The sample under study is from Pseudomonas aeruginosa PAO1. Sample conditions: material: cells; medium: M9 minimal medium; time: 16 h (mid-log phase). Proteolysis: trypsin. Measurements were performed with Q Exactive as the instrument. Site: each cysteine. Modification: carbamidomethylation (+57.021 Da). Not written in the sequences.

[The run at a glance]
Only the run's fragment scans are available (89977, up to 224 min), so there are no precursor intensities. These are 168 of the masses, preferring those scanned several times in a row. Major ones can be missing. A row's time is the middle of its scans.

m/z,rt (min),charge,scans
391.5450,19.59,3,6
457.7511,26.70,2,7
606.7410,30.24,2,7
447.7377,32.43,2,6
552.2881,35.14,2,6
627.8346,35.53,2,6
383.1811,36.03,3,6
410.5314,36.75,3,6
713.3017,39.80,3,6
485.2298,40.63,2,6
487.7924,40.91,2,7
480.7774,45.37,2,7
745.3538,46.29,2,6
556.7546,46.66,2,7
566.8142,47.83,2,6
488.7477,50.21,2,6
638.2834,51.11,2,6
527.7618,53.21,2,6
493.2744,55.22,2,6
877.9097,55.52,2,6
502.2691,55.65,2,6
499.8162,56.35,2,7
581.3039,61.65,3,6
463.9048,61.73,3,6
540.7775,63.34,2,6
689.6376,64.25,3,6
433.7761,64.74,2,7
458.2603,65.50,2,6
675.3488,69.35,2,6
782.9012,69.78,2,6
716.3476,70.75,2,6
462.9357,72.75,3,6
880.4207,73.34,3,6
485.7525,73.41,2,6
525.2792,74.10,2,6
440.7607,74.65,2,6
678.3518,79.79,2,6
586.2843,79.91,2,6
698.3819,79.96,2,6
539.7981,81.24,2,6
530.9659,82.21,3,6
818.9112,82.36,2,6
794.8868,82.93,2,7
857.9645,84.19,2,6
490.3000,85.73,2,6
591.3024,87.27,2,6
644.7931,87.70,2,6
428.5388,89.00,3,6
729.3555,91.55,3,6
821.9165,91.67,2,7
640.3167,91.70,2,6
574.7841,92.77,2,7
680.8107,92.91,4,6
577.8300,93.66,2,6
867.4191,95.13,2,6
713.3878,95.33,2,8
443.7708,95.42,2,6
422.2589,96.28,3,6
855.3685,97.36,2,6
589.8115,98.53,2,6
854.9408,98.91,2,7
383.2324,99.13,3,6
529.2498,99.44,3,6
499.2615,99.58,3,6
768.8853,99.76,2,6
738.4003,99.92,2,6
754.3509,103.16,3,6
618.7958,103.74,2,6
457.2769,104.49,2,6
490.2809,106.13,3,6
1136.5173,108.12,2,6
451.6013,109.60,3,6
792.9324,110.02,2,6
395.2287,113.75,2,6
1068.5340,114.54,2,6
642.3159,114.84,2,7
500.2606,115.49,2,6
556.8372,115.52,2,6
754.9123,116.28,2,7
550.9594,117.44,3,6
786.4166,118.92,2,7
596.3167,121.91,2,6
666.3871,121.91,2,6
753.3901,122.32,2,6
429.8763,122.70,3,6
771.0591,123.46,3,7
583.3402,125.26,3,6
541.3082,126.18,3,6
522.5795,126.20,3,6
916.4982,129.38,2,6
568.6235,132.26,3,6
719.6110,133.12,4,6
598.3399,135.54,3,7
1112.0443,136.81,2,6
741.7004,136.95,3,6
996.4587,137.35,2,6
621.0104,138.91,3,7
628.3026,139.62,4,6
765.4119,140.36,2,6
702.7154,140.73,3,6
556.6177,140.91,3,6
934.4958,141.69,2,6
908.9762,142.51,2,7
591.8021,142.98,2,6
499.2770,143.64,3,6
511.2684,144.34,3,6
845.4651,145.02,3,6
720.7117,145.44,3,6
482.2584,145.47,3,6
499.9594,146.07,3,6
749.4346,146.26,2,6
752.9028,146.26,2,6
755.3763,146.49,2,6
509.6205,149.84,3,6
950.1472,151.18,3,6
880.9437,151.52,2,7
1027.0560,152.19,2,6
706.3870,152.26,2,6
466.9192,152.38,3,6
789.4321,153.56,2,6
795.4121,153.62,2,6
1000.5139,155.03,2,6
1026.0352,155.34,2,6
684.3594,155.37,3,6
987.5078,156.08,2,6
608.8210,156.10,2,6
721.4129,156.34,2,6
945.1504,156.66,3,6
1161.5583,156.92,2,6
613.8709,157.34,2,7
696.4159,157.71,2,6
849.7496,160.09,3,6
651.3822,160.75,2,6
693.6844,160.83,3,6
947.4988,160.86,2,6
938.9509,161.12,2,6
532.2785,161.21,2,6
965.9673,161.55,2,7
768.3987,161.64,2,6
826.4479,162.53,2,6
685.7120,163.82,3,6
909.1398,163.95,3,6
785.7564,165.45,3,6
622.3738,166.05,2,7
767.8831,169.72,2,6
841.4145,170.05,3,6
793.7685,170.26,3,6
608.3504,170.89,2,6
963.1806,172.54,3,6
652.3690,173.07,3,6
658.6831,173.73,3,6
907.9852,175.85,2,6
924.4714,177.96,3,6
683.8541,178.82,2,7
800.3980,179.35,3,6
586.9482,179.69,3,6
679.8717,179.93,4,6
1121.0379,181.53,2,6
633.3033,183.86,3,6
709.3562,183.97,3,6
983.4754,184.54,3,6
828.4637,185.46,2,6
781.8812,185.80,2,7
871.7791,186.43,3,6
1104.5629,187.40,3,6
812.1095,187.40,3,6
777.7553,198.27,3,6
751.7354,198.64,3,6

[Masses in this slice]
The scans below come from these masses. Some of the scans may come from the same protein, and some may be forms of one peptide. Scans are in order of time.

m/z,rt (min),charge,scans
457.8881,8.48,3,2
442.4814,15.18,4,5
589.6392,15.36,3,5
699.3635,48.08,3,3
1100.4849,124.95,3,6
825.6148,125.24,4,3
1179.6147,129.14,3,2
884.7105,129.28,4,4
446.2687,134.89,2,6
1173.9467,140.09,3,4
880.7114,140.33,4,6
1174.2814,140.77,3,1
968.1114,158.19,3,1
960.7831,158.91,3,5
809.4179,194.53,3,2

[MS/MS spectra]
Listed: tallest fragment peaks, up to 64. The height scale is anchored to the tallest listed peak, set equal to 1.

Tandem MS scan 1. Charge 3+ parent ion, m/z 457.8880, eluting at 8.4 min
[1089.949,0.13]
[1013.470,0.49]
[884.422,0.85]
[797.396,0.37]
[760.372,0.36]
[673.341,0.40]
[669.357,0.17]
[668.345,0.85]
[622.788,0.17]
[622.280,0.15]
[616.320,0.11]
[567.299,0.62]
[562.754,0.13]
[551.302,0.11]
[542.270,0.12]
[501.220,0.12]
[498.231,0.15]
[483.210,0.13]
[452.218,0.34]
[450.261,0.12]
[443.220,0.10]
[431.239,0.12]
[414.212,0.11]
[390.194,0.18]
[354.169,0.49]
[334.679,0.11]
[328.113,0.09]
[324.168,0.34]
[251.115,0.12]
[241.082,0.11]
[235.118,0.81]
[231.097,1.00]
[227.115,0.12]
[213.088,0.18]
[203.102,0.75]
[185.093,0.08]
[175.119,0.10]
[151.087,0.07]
Possible identities:
#1 KTEESETSRPHA	99%
From: Ribonuclease E (rne, Q9HZM8)
Peak annotations: 203.102 is int. TE-CO; 213.088 is int. TE-H2O; 227.115 is y2; 231.097 is int. TE; 235.118 is int. PH; 324.168 is y3; 334.679 is y6^2+; 390.194 is y7-H2O^2+; 452.218 is p-NH3^3+; 498.231 is y9-H2O^2+; 562.754 is y10-H2O^2+; 567.299 is y5; 622.280 is y11^2+; 622.788 is y11^2+ iso1; 668.345 is y6; 797.396 is y7; 884.422 is y8; 1013.470 is y9

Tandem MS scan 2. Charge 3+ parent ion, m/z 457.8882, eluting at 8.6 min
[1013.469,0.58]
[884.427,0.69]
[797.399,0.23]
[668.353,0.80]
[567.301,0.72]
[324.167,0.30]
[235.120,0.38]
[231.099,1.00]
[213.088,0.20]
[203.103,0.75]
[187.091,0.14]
Same precursor as scan 1 and at about the same time. The peaks in common include that scan's y3, y5, y6, y7, y8 and y9.
Possible identities:
#1 KTEESETSRPHA	99%
From: Ribonuclease E (rne, Q9HZM8)
Peak annotations: 203.103 is int. TE-CO; 213.088 is int. TE-H2O; 231.099 is int. TE; 235.120 is int. PH; 324.167 is y3; 567.301 is y5; 668.353 is y6; 797.399 is y7; 884.427 is y8; 1013.469 is y9

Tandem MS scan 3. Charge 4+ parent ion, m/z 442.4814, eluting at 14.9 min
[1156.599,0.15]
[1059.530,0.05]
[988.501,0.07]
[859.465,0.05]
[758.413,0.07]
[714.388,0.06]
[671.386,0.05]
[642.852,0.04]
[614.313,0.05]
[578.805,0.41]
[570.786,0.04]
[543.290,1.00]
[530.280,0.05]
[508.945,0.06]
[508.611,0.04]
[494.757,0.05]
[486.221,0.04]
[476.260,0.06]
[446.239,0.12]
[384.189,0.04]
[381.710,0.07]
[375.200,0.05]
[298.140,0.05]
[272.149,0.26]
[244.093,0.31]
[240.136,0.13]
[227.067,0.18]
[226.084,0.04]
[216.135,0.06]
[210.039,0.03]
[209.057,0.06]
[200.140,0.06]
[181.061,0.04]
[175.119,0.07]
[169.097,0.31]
Possible identities:
#1 DQPAAKPAETSKPAAER	99%
From: Ribonuclease E (rne, Q9HZM8)
Peak annotations: 169.097 is int. PA; 175.119 is y1; 200.140 is int. AK; 216.135 is int. SK; 226.084 is b2-H2O; 227.067 is b2-NH3; 240.136 is int. PAA; 244.093 is b2; 272.149 is y5^2+; 298.140 is int. PAE; 375.200 is y3; 381.710 is y15^4+; 446.239 is y4; 476.260 is y14^3+; 486.221 is int. PAETS; 494.757 is y9^2+; 508.611 is y15^3+; 508.945 is y15^3+ iso1; 530.280 is y10^2+; 543.290 is y5; 578.805 is y11^2+; 614.313 is int. PAETSK; 642.852 is y12^2+; 671.386 is y6; 758.413 is y7; 859.465 is y8; 988.501 is y9; 1156.599 is y11

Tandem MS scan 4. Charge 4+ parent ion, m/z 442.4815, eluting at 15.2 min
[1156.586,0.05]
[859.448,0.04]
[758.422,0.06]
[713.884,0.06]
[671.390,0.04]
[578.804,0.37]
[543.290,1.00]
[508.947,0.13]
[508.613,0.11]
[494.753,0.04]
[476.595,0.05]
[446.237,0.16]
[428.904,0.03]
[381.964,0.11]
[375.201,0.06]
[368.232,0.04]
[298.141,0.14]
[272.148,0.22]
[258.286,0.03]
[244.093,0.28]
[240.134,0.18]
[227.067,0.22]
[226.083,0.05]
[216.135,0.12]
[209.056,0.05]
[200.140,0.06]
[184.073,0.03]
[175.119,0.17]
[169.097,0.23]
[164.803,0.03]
Same precursor as scan 3 and at about the same time. The peaks in common include scan 3's y5, y5^2+, y6, y7, y9^2+, y11, y11^2+ and y15^3+.
Possible identities:
#1 DQPAAKPAETSKPAAER	99%
From: Ribonuclease E (rne, Q9HZM8)
Peak annotations: 169.097 is int. PA; 175.119 is y1; 200.140 is int. AK; 216.135 is int. SK; 226.083 is b2-H2O; 227.067 is b2-NH3; 240.134 is int. PAA; 244.093 is b2; 272.148 is y5^2+; 298.141 is int. PAE; 368.232 is int. PAAK; 375.201 is y3; 428.904 is y12^3+; 446.237 is y4; 494.753 is y9^2+; 508.613 is y15^3+; 508.947 is y15^3+ iso1; 543.290 is y5; 578.804 is y11^2+; 671.390 is y6; 713.884 is y14^2+; 758.422 is y7; 1156.586 is y11

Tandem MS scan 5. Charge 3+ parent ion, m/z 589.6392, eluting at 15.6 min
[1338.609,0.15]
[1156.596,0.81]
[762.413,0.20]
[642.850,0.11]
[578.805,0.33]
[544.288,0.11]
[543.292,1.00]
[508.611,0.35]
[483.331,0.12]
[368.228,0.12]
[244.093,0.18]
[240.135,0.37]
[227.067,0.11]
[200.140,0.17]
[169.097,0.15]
Same neutral mass as scan 3, at another charge. The peaks in common include scan 3's b2, y5, y11, y11^2+, y12^2+ and y15^3+.
Possible identities:
#1 DQPAAKPAETSKPAAER	90%
From: Ribonuclease E (rne, Q9HZM8)
Peak annotations: 169.097 is int. PA; 200.140 is int. AK; 227.067 is b2-NH3; 240.135 is int. PAA; 244.093 is b2; 368.228 is int. PAAK; 508.611 is y15^3+; 543.292 is y5; 578.805 is y11^2+; 642.850 is y12^2+; 762.413 is y15^2+; 1156.596 is y11

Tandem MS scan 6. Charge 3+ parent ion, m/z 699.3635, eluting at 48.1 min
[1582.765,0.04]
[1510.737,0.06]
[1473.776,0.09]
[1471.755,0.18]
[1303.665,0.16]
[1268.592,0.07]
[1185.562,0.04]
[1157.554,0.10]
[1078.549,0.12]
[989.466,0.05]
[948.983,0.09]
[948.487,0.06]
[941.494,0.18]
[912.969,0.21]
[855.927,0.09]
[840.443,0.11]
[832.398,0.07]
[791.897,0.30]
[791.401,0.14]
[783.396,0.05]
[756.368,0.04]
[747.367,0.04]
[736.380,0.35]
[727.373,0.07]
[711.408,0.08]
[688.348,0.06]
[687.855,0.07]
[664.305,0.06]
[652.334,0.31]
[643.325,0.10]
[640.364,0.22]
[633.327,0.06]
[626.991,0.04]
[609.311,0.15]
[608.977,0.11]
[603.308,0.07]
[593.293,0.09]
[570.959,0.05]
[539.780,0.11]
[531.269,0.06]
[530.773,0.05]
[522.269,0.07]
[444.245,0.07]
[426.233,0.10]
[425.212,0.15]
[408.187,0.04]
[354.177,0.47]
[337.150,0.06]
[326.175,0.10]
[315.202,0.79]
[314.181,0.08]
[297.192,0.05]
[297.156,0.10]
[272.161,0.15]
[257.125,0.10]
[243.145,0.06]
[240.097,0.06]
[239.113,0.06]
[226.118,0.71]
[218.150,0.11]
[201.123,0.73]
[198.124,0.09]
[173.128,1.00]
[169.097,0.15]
Possible identities:
#1 TVAPQQPAPQHTEAPVEPAK	99%
From: Ribonuclease E (rne, Q9HZM8)
Peak annotations: 169.097 is int. AP; 173.128 is a2; 198.124 is int. PQ-CO; 201.123 is b2; 218.150 is y2; 226.118 is int. PQ; 239.113 is int. HT; 257.125 is int. QQ; 272.161 is b3; 297.156 is int. APQ; 297.192 is y3-H2O; 315.202 is y3; 354.177 is int. PQQ; 425.212 is int. APQQ; 426.233 is y4-H2O; 444.245 is y4; 522.269 is int. PQQPA; 530.773 is y10-H2O^2+; 531.269 is y10-NH3^2+; 539.780 is y10^2+; 608.977 is y17^3+; 609.311 is y17^3+ iso1; 640.364 is y6; 643.325 is y12-H2O^2+; 652.334 is y12^2+; 664.305 is int. PQHTEA; 687.855 is y13^2+; 711.408 is y7; 727.373 is y14-H2O^2+; 736.380 is y14^2+; 791.401 is y15-H2O^2+; 791.897 is y15-NH3^2+; 840.443 is y8; 855.927 is y16-NH3^2+; 912.969 is y17^2+; 941.494 is y9; 948.487 is y18^2+; 948.983 is y18^2+ iso1; 1078.549 is y10; 1303.665 is y12; 1471.755 is y14

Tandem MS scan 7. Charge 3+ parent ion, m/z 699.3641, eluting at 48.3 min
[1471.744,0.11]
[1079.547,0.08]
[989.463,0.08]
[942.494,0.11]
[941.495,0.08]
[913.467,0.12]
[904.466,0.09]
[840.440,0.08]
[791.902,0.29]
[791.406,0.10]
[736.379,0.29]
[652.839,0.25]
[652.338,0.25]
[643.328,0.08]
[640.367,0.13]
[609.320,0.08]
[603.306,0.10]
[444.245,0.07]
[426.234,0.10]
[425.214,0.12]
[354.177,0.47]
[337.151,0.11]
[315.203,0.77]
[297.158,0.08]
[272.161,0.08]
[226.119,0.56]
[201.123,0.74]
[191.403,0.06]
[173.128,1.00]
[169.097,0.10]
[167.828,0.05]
The same precursor as scan 6 and at about the same time. Shared peaks include that scan's y3, y4, y6, y8, y9, y12^2+, y14 and y14^2+.
Possible identities:
#1 TVAPQQPAPQHTEAPVEPAK	90%
From: Ribonuclease E (rne, Q9HZM8)
Peak annotations: 169.097 is int. AP; 173.128 is a2; 201.123 is b2; 226.119 is int. PQ; 272.161 is b3; 297.158 is int. APQ; 315.203 is y3; 354.177 is int. PQQ; 425.214 is int. APQQ; 426.234 is y4-H2O; 444.245 is y4; 640.367 is y6; 643.328 is y12-H2O^2+; 652.338 is y12^2+; 652.839 is y12^2+ iso1; 736.379 is y14^2+; 791.406 is y15-H2O^2+; 791.902 is y15-NH3^2+; 840.440 is y8; 941.495 is y9; 1471.744 is y14

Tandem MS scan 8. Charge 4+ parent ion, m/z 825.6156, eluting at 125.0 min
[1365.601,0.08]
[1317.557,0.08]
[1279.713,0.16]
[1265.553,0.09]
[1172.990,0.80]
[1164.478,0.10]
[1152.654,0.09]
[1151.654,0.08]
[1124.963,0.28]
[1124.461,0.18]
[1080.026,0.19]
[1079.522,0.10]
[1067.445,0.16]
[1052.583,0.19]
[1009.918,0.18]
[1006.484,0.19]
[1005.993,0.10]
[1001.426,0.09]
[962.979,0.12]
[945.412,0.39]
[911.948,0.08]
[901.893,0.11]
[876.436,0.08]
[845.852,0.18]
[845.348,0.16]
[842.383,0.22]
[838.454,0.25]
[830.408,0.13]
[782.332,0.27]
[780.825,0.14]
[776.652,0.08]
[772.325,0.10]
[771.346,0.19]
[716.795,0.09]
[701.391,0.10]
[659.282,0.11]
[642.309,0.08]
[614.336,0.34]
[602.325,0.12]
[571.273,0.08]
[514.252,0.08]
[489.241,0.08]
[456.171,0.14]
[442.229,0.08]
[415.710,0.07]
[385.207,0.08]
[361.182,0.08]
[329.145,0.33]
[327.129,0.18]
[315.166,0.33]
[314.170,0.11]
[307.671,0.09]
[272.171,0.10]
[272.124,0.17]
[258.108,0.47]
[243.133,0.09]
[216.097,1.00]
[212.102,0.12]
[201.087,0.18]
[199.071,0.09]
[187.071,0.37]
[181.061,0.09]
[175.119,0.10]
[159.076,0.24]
Possible identities:
#1 DAAALEAEALPNDESLEQDEQDDTDGERPR	99%
From: Ribonuclease E (rne, Q9HZM8)
Peak annotations: 159.076 is a2; 175.119 is y1; 187.071 is b2; 201.087 is int. EA; 212.102 is int. PN; 243.133 is int. LE; 258.108 is b3; 272.124 is int. AEA; 272.171 is y2; 307.671 is y5^2+; 314.170 is int. ALE; 327.129 is int. PND; 329.145 is b4; 385.207 is int. AALE; 415.710 is y7^2+; 442.229 is b5; 456.171 is int. PNDE; 571.273 is b6; 614.336 is y5; 642.309 is b7; 659.282 is y11^2+; 716.795 is y12^2+; 771.346 is b8; 772.325 is y13-NH3^2+; 780.825 is y13^2+; 782.332 is y20^3+; 830.408 is y7; 842.383 is b9; 845.348 is y14^2+; 845.852 is y14^2+ iso1; 901.893 is y15^2+; 945.412 is y16^2+; 1001.426 is y17-NH3^2+; 1009.918 is y17^2+; 1067.445 is y18^2+; 1124.461 is y19^2+; 1124.963 is y19^2+ iso1; 1164.478 is y20-NH3^2+; 1172.990 is y20^2+; 1317.557 is y11
Probably mixed in: SQVFSTADDNQGAVTIHVLQGER, 3+, precursor 824.74. Ions: 216.097 is b2; 315.166 is b3; 361.182 is y3; 489.241 is y4; 602.325 is y5; 701.391 is y6; 838.454 is y7; 1052.583 is y9; 1151.654 is y10; 1279.713 is y12

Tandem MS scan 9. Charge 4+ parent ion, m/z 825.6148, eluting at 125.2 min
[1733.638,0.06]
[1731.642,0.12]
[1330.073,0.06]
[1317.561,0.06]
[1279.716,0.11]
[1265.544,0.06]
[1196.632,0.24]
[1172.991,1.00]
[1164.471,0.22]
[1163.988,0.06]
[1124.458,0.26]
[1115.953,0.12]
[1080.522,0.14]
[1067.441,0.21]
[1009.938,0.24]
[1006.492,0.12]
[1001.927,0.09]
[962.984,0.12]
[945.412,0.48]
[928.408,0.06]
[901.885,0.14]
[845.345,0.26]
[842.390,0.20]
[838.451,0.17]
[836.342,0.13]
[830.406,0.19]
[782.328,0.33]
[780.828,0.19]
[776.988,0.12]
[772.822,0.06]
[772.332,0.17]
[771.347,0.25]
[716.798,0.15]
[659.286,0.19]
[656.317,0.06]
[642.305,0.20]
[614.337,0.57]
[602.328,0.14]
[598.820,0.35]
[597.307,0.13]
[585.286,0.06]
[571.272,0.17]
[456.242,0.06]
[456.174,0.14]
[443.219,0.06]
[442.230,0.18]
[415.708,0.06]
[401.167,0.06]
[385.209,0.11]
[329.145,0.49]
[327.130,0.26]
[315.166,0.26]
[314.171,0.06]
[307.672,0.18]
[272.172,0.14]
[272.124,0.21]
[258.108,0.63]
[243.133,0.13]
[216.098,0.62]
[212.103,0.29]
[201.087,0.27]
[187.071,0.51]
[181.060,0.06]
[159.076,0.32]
Same precursor as scan 8 and at about the same time. Shared peaks include that scan's y14^2+, y15^2+, y16^2+, y17^2+, y18^2+, y19^2+, y20^2+ and y20^3+.
Possible identities:
#1 DAAALEAEALPNDESLEQDEQDDTDGERPR	99%
From: Ribonuclease E (rne, Q9HZM8)
Peak annotations: 159.076 is a2; 187.071 is b2; 201.087 is int. EA; 212.103 is int. PN; 243.133 is int. LE; 258.108 is b3; 272.124 is int. AEA; 272.172 is y2; 307.672 is y5^2+; 314.171 is int. ALE; 327.130 is int. PND; 329.145 is b4; 385.209 is int. AALE; 401.167 is int. EAEA; 415.708 is y7^2+; 442.230 is b5; 456.174 is int. PNDE; 571.272 is b6; 597.307 is y5-NH3; 614.337 is y5; 642.305 is b7; 659.286 is y11^2+; 716.798 is y12^2+; 771.347 is b8; 780.828 is y13^2+; 782.328 is y20^3+; 830.406 is y7; 836.342 is y14-H2O^2+; 842.390 is b9; 845.345 is y14^2+; 901.885 is y15^2+; 928.408 is y8-NH3; 945.412 is y16^2+; 1009.938 is y17^2+; 1067.441 is y18^2+; 1115.953 is y19-NH3^2+; 1124.458 is y19^2+; 1163.988 is y20-H2O^2+; 1164.471 is y20-NH3^2+; 1172.991 is y20^2+; 1317.561 is y11
Probably mixed in: SQVFSTADDNQGAVTIHVLQGER, 3+, precursor 824.74. Ions: 216.098 is b2; 315.166 is b3; 602.328 is y5; 838.451 is y7; 1279.716 is y12

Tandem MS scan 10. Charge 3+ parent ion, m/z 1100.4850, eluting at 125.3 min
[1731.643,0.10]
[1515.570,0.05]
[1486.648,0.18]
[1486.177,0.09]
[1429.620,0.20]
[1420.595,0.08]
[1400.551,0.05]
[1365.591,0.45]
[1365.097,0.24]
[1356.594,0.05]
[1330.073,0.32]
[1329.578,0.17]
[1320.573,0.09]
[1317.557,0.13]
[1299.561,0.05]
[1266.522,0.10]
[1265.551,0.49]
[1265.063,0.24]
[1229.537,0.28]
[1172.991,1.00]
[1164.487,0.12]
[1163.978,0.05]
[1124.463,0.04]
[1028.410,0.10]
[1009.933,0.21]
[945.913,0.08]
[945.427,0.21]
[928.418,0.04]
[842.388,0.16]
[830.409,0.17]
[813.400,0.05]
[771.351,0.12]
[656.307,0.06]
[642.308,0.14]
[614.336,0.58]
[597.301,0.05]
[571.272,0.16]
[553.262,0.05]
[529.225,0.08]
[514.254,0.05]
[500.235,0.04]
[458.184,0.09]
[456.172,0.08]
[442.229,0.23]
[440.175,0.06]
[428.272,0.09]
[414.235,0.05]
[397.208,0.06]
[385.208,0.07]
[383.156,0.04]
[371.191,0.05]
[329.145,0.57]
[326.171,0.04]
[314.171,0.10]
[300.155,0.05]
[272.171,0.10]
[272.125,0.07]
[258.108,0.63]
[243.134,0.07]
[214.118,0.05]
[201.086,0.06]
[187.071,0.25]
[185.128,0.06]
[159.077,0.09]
Same neutral mass as scan 8, at another charge and at about the same time. The peaks in common include that scan's b9, y2, y5, y7, y11, y17^2+, y19^2+ and y20^2+.
Possible identities:
#1 DAAALEAEALPNDESLEQDEQDDTDGERPR	99%
From: Ribonuclease E (rne, Q9HZM8)
Peak annotations: 159.077 is a2; 185.128 is int. AL; 187.071 is b2; 201.086 is int. EA; 214.118 is int. AAA; 243.134 is int. LE; 258.108 is b3; 272.125 is int. AEA; 272.171 is y2; 314.171 is int. ALE; 329.145 is b4; 371.191 is int. LEQ; 385.208 is int. AALE; 414.235 is a5; 428.272 is y3; 442.229 is b5; 456.172 is int. PNDE; 553.262 is b6-H2O; 571.272 is b6; 614.336 is y5; 642.308 is b7; 771.351 is b8; 830.409 is y7; 842.388 is b9; 928.418 is y8-NH3; 1009.933 is y17^2+; 1124.463 is y19^2+; 1163.978 is y20-H2O^2+; 1164.487 is y20-H2O^2+ iso1; 1172.991 is y20^2+; 1229.537 is y21^2+; 1299.561 is y11-H2O; 1317.557 is y11; 1320.573 is y23-H2O^2+; 1329.578 is y23^2+; 1330.073 is y23^2+ iso1; 1365.097 is y24^2+; 1365.591 is y24^2+ iso1; 1420.595 is y25-H2O^2+; 1429.620 is y25^2+

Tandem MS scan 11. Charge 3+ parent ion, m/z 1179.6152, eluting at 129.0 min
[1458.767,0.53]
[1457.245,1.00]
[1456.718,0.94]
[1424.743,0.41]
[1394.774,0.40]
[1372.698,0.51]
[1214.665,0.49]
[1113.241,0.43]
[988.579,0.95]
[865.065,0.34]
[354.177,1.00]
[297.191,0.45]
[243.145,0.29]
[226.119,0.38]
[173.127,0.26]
Possible identities:
#1 TVAPQQPAPQHTEAPVEPAKPM(ox)PEPSLFQGLVK as its M+1 isotope	60%
From: Ribonuclease E (rne, Q9HZM8), if the peptide is right
Peak annotations: 173.127 is a2; 297.191 is int. PAK; 354.177 is int. PQQ; 988.579 is y9; 1214.665 is y11; 1394.774 is y13-CH4SO; 1456.718 is b14; 1458.767 is y13

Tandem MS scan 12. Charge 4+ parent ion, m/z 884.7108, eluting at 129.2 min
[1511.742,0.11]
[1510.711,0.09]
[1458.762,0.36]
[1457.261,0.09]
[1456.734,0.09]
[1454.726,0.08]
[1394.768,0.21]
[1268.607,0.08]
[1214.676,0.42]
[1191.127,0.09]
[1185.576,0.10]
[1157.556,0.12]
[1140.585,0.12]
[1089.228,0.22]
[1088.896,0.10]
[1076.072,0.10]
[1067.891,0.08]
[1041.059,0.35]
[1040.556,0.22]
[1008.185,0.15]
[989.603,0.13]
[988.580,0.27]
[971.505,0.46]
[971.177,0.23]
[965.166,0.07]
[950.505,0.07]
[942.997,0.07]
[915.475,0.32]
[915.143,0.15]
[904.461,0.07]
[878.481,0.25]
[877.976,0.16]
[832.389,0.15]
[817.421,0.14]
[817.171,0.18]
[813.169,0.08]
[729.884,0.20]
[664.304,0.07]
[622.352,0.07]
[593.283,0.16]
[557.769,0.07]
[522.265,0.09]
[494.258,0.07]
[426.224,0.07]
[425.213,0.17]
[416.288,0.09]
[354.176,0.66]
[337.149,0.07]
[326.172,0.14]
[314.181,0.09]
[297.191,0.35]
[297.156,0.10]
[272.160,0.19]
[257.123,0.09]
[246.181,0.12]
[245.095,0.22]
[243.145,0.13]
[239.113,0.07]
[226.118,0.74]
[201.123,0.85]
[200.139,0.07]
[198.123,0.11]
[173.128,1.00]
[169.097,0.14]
Compared with scan 6, this peptide measures about 1439.75 Da heavier. Shared peaks include that scan's b2 and b3. Shifted by that mass, divided by the ion's charge: that scan's y17^3+ to 1088.896 (y30^3+ here).
Possible identities:
#1 TVAPQQPAPQHTEAPVEPAKPM(ox)PEPSLFQGLVK	90%
From: Ribonuclease E (rne, Q9HZM8)
Peak annotations: 169.097 is int. AP; 173.128 is a2; 198.123 is int. PQ-CO; 200.139 is int. AK; 201.123 is b2; 226.118 is int. PQ; 239.113 is int. HT; 245.095 is int. PM(ox); 246.181 is y2; 257.123 is int. QQ; 272.160 is b3; 297.156 is int. APQ; 297.191 is int. PAK; 326.172 is int. PVE; 354.176 is int. PQQ; 416.288 is y4; 425.213 is int. APQQ; 494.258 is int. PVEPA; 522.265 is int. PQQPA; 622.352 is int. PVEPAK; 664.304 is int. PQHTEA; 729.884 is y13^2+; 877.976 is y16^2+; 878.481 is y16^2+ iso1; 915.143 is y25^3+; 915.475 is y25^3+ iso1; 971.177 is y27^3+; 971.505 is y27^3+ iso1; 988.580 is y9; 1040.556 is y19^2+; 1041.059 is y19^2+ iso1; 1076.072 is y20^2+; 1088.896 is y30^3+; 1089.228 is y30^3+ iso1; 1140.585 is y21^2+; 1191.127 is y22^2+; 1214.676 is y11; 1394.768 is y13-CH4SO; 1456.734 is b14; 1458.762 is y13

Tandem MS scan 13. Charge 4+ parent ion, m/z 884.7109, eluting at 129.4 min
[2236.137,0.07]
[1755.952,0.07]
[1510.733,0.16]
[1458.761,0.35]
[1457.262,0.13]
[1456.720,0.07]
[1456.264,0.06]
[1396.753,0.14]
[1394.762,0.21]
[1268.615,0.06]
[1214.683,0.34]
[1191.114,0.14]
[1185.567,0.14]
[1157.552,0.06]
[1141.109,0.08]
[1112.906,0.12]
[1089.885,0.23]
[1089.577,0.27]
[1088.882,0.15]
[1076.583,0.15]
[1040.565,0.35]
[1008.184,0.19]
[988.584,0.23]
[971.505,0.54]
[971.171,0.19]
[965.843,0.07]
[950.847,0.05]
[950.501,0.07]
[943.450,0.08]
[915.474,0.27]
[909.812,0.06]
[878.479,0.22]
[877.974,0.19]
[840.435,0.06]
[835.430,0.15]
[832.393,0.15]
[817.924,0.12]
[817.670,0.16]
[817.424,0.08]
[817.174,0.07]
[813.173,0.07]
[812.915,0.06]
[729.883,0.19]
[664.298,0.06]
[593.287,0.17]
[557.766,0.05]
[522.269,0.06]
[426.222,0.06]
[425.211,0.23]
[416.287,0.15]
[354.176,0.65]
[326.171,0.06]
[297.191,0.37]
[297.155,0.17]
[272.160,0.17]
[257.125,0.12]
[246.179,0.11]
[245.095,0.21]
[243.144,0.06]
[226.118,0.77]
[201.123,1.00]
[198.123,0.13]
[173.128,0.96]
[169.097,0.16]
Same precursor as scan 12 and at about the same time. Recurring here: scan 12's y11, y13, y13^2+, y16^2+, y19^2+, y22^2+, y27^3+ and y30^3+.
Possible identities:
#1 TVAPQQPAPQHTEAPVEPAKPM(ox)PEPSLFQGLVK	90%
From: Ribonuclease E (rne, Q9HZM8)
Peak annotations: 173.128 is a2; 201.123 is b2; 246.179 is y2; 272.160 is b3; 297.155 is int. APQ; 297.191 is int. PAK; 326.171 is int. PVE; 354.176 is int. PQQ; 416.287 is y4; 425.211 is int. APQQ; 522.269 is int. PQQPA; 729.883 is y13^2+; 817.924 is b16-H2O^2+; 877.974 is y16^2+; 878.479 is y16^2+ iso1; 971.171 is y27^3+; 971.505 is y27^3+ iso1; 988.584 is y9; 1040.565 is y19^2+; 1088.882 is y30^3+; 1191.114 is y22^2+; 1214.683 is y11; 1394.762 is y13-CH4SO; 1456.264 is y27^2+; 1456.720 is b14; 1458.761 is y13

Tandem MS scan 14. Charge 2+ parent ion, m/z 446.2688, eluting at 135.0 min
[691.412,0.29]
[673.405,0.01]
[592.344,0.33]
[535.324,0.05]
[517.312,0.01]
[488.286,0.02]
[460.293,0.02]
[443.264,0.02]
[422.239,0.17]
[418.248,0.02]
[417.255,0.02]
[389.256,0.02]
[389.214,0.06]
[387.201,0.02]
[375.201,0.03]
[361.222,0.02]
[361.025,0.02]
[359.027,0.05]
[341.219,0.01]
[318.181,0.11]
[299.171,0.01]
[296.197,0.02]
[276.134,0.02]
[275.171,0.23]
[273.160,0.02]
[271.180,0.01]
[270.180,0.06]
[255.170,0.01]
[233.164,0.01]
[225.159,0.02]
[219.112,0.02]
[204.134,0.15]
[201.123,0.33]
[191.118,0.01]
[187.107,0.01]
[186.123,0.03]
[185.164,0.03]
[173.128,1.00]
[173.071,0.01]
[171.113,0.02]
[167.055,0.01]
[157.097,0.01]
Possible identities:
#1 SLVGLFAGK	99%
From: Ribonuclease E (rne, Q9HZM8)
Peak annotations: 157.097 is int. VG; 171.113 is int. GL; 173.128 is a2; 186.123 is y2-H2O; 187.107 is y2-NH3; 191.118 is int. FA-CO; 201.123 is b2; 204.134 is y2; 219.112 is int. FA; 270.180 is int. LVG; 275.171 is y3; 276.134 is int. FAG; 318.181 is int. GLF; 422.239 is y4; 535.324 is y5; 592.344 is y6; 691.412 is y7

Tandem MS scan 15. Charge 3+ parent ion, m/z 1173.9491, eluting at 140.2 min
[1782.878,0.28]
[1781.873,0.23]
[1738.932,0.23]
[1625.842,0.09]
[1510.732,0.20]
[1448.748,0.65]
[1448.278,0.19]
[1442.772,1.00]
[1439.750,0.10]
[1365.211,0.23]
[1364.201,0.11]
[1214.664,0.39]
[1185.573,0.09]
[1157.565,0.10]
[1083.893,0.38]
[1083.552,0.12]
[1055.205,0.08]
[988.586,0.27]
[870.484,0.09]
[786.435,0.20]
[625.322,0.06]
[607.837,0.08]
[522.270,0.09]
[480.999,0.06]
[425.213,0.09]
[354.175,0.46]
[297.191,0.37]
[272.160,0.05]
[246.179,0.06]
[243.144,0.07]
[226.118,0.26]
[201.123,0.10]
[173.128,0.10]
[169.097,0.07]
Relative to scan 12, this peptide measures about 15.99 Da lighter. Shared peaks include scan 12's b2, b3, y2, y9 and y11. Shifted by that mass, divided by the ion's charge: scan 12's y13 to 1442.772, y30^3+ to 1083.552.
Possible identities:
#1 TVAPQQPAPQHTEAPVEPAKPMPEPSLFQGLVK	90%
From: Ribonuclease E (rne, Q9HZM8)
Peak annotations: 169.097 is int. AP; 173.128 is a2; 201.123 is b2; 226.118 is int. PQ; 246.179 is y2; 272.160 is b3; 297.191 is int. PAK; 354.175 is int. PQQ; 425.213 is int. APQQ; 607.837 is y11^2+; 625.322 is b6; 988.586 is y9; 1083.552 is y30^3+; 1083.893 is y30^3+ iso1; 1214.664 is y11; 1364.201 is y25^2+; 1439.750 is y27-NH3^2+; 1442.772 is y13; 1448.278 is y27^2+; 1738.932 is y16; 1781.873 is b17; 1782.878 is b17 iso1

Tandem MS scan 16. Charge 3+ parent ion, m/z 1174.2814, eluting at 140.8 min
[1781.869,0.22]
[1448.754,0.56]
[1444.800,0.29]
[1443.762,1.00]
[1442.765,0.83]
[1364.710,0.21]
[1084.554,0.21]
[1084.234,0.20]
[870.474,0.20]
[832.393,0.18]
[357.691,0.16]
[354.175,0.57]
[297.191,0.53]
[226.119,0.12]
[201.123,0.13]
Possible identities:
#1 TVAPQQPAPQHTEAPVEPAKPMPEPSLFQ(deam)GLVK	45%
From: Ribonuclease E (rne, Q9HZM8), if the peptide is right
Peak annotations: 201.123 is b2; 226.119 is int. PQ; 297.191 is int. PAK; 354.175 is int. PQQ; 870.474 is y16^2+; 1364.710 is y25^2+; 1443.762 is y13; 1448.754 is y27^2+; 1781.869 is b17

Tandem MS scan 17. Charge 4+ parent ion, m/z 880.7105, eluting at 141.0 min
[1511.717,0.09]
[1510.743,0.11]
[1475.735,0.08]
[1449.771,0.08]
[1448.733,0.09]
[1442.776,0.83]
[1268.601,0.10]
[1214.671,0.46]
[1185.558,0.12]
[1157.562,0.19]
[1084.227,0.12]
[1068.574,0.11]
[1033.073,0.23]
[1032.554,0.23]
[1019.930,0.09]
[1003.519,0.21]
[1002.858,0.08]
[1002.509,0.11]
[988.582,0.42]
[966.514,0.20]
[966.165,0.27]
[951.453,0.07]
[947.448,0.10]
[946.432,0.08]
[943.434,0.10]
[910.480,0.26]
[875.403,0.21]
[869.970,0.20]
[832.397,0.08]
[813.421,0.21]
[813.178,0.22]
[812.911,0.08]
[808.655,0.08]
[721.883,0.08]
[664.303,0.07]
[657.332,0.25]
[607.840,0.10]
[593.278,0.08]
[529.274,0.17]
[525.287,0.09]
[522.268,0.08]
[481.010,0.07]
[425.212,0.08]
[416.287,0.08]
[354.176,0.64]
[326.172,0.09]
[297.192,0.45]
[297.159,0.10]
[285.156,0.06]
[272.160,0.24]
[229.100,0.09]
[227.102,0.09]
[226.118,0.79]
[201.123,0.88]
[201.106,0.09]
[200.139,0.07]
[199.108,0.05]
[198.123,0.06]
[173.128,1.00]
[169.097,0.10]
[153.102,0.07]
Same neutral mass as scan 15, in a different charge state. Shared peaks include scan 15's b2, b3, y9, y11, y11^2+ and y13.
Possible identities:
#1 TVAPQQPAPQHTEAPVEPAKPMPEPSLFQGLVK	90%
From: Ribonuclease E (rne, Q9HZM8)
Peak annotations: 173.128 is a2; 201.123 is b2; 272.160 is b3; 297.192 is int. PAK; 326.172 is int. PVE; 354.176 is int. PQQ; 416.287 is y4; 425.212 is int. APQQ; 522.268 is int. PQQPA; 525.287 is int. PAKPM; 607.840 is y11^2+; 664.303 is int. PQHTEA; 721.883 is y13^2+; 869.970 is y16^2+; 988.582 is y9; 1032.554 is y19^2+; 1214.671 is y11; 1442.776 is y13

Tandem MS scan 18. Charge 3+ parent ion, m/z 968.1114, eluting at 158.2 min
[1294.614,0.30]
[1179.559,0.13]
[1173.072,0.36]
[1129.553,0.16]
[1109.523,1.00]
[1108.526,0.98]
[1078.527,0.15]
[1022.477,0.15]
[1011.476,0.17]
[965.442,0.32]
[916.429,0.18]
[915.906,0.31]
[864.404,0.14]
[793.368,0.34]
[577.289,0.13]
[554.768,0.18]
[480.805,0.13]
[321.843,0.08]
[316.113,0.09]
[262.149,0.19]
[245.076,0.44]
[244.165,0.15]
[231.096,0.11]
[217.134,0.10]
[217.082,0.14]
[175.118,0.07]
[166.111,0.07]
Possible identities:
#1 DEADQSTLLVAQATEEAPFASESVESR with a sodium ion in place of a proton (+21.982 Da); the site is not settled	90%
From: Ribonuclease E (rne, Q9HZM8)
Peak annotations: 175.118 is y1; 217.082 is a2; 245.076 is b2; 262.149 is y2; 316.113 is b3; 554.768 is y10^2+; 577.289 is y5; 793.368 is y7; 864.404 is y8; 915.906 is y17^2+; 965.442 is y18^2+; 1011.476 is y9; 1078.527 is y20^2+; 1108.526 is y10; 1109.523 is y10 iso1; 1179.559 is y11

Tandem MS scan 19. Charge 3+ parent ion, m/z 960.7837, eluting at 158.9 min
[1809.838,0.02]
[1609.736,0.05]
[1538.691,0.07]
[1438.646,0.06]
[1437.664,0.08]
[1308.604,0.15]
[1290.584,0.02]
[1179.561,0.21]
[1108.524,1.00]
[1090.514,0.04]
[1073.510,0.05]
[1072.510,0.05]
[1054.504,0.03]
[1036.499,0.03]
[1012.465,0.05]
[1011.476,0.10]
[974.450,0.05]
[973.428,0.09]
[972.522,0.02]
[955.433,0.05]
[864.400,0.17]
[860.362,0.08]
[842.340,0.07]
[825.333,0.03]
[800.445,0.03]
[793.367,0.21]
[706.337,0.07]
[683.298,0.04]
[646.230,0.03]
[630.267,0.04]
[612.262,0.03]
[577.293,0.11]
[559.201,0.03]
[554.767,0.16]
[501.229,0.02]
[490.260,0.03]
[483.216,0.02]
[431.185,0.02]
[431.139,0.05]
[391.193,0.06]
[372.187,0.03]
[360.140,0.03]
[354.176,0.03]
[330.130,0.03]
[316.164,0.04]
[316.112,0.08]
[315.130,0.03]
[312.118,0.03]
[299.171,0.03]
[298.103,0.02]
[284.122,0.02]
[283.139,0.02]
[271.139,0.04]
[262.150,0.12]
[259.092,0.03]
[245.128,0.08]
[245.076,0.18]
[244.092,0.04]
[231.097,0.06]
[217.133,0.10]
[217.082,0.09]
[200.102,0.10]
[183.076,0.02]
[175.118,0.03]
Against scan 18, this peptide measures about 21.98 Da lighter. Recurring here: that scan's y2, y5, y7, y8, y9, y10, y10^2+ and y11.
Possible identities:
#1 DEADQSTLLVAQATEEAPFASESVESR	99%
From: Ribonuclease E (rne, Q9HZM8)
Peak annotations: 175.118 is y1; 200.102 is int. AQ; 217.082 is a2; 231.097 is int. TE; 244.092 is int. DQ; 245.076 is b2; 245.128 is y2-NH3; 259.092 is int. EE; 262.150 is y2; 271.139 is int. AQA; 298.103 is b3-H2O; 299.171 is int. VAQ; 312.118 is int. EEA-H2O; 315.130 is int. ADQ; 316.112 is b3; 316.164 is int. APF; 330.130 is int. EEA; 360.140 is int. TEE; 372.187 is int. AQAT; 391.193 is y3; 431.139 is b4; 490.260 is y4; 554.767 is y10^2+; 559.201 is b5; 577.293 is y5; 646.230 is b6; 706.337 is y6; 793.367 is y7; 842.340 is b8-H2O; 860.362 is b8; 864.400 is y8; 955.433 is b9-H2O; 1011.476 is y9; 1054.504 is b10-H2O; 1072.510 is b10; 1073.510 is b10 iso1; 1090.514 is y10-H2O; 1108.524 is y10; 1179.561 is y11; 1290.584 is y12-H2O; 1308.604 is y12; 1538.691 is y14; 1609.736 is y15

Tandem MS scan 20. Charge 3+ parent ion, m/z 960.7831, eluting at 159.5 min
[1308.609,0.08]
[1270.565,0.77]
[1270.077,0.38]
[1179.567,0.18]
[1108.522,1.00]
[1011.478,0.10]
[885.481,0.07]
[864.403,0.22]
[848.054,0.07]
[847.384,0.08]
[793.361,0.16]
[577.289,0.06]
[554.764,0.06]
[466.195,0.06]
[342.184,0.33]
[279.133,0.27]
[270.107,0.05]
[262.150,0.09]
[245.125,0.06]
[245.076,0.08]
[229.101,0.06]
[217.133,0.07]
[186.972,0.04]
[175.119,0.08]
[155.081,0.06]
Same precursor as scan 19. Recurring here: scan 19's y5, y7, y8, y9, y10, y10^2+, y11 and y12.
Possible identities:
#1 DEADQSTLLVAQATEEAPFASESVESR	90%
From: Ribonuclease E (rne, Q9HZM8)
Peak annotations: 175.119 is y1; 245.076 is b2; 245.125 is y2-NH3; 262.150 is y2; 554.764 is y10^2+; 577.289 is y5; 793.361 is y7; 847.384 is y8-NH3; 864.403 is y8; 1011.478 is y9; 1108.522 is y10; 1179.567 is y11; 1308.609 is y12

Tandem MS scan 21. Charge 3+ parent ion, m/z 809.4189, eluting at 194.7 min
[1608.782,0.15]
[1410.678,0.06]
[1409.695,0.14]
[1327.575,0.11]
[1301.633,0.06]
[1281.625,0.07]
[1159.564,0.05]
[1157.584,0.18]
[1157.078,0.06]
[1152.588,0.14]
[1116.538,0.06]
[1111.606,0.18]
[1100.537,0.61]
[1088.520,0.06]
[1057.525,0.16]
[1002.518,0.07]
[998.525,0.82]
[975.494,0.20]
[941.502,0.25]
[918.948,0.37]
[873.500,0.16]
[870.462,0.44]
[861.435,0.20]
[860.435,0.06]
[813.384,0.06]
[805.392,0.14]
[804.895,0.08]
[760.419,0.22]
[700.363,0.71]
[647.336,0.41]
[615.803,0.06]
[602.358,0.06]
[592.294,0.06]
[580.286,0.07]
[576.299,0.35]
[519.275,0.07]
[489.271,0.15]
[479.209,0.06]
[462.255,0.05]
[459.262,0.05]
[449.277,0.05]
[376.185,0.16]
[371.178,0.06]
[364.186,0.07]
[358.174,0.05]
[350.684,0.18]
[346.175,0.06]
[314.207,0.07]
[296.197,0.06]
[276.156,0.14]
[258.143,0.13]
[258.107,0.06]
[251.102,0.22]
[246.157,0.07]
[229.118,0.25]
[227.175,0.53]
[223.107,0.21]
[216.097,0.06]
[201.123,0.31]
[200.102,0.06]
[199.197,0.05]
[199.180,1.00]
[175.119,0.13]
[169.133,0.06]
Possible identities: no confident match

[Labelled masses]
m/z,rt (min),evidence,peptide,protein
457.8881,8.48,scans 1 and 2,KTEESETSRPHA,rne
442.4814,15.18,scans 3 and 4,DQPAAKPAETSKPAAER,rne
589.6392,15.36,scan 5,DQPAAKPAETSKPAAER,rne
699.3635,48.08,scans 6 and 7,TVAPQQPAPQHTEAPVEPAK,rne
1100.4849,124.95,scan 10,DAAALEAEALPNDESLEQDEQDDTDGERPR,rne
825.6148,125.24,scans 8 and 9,DAAALEAEALPNDESLEQDEQDDTDGERPR,rne
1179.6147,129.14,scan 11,TVAPQQPAPQHTEAPVEPAKPM(ox)PEPSLFQGLVK as its M+1 isotope (uncertain),"rne, if the peptide is right"
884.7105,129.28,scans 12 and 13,TVAPQQPAPQHTEAPVEPAKPM(ox)PEPSLFQGLVK,rne
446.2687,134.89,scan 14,SLVGLFAGK,rne
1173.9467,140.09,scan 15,TVAPQQPAPQHTEAPVEPAKPMPEPSLFQGLVK,rne
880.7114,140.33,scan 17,TVAPQQPAPQHTEAPVEPAKPMPEPSLFQGLVK,rne
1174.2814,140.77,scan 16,TVAPQQPAPQHTEAPVEPAKPMPEPSLFQ(deam)GLVK (only a guess),"rne, if the peptide is right"
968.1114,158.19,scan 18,"DEADQSTLLVAQATEEAPFASESVESR plus a sodium ion in place of a proton (+21.982 Da), site not determined",rne
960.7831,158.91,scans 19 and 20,DEADQSTLLVAQATEEAPFASESVESR,rne
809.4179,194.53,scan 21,no label,-

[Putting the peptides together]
- Scans 1, 2, 3, 4, 5, 6, 7, 8, 9, 10, 12, 13, 14, 15, 17, 18, 19 and 20: 7 peptides of Ribonuclease E (rne, Q9HZM8). These scans cover residues 527-585, 730-759, 873-899 and 1046-1057 of its 1057 residues. Scans 11 and 16 may belong here too.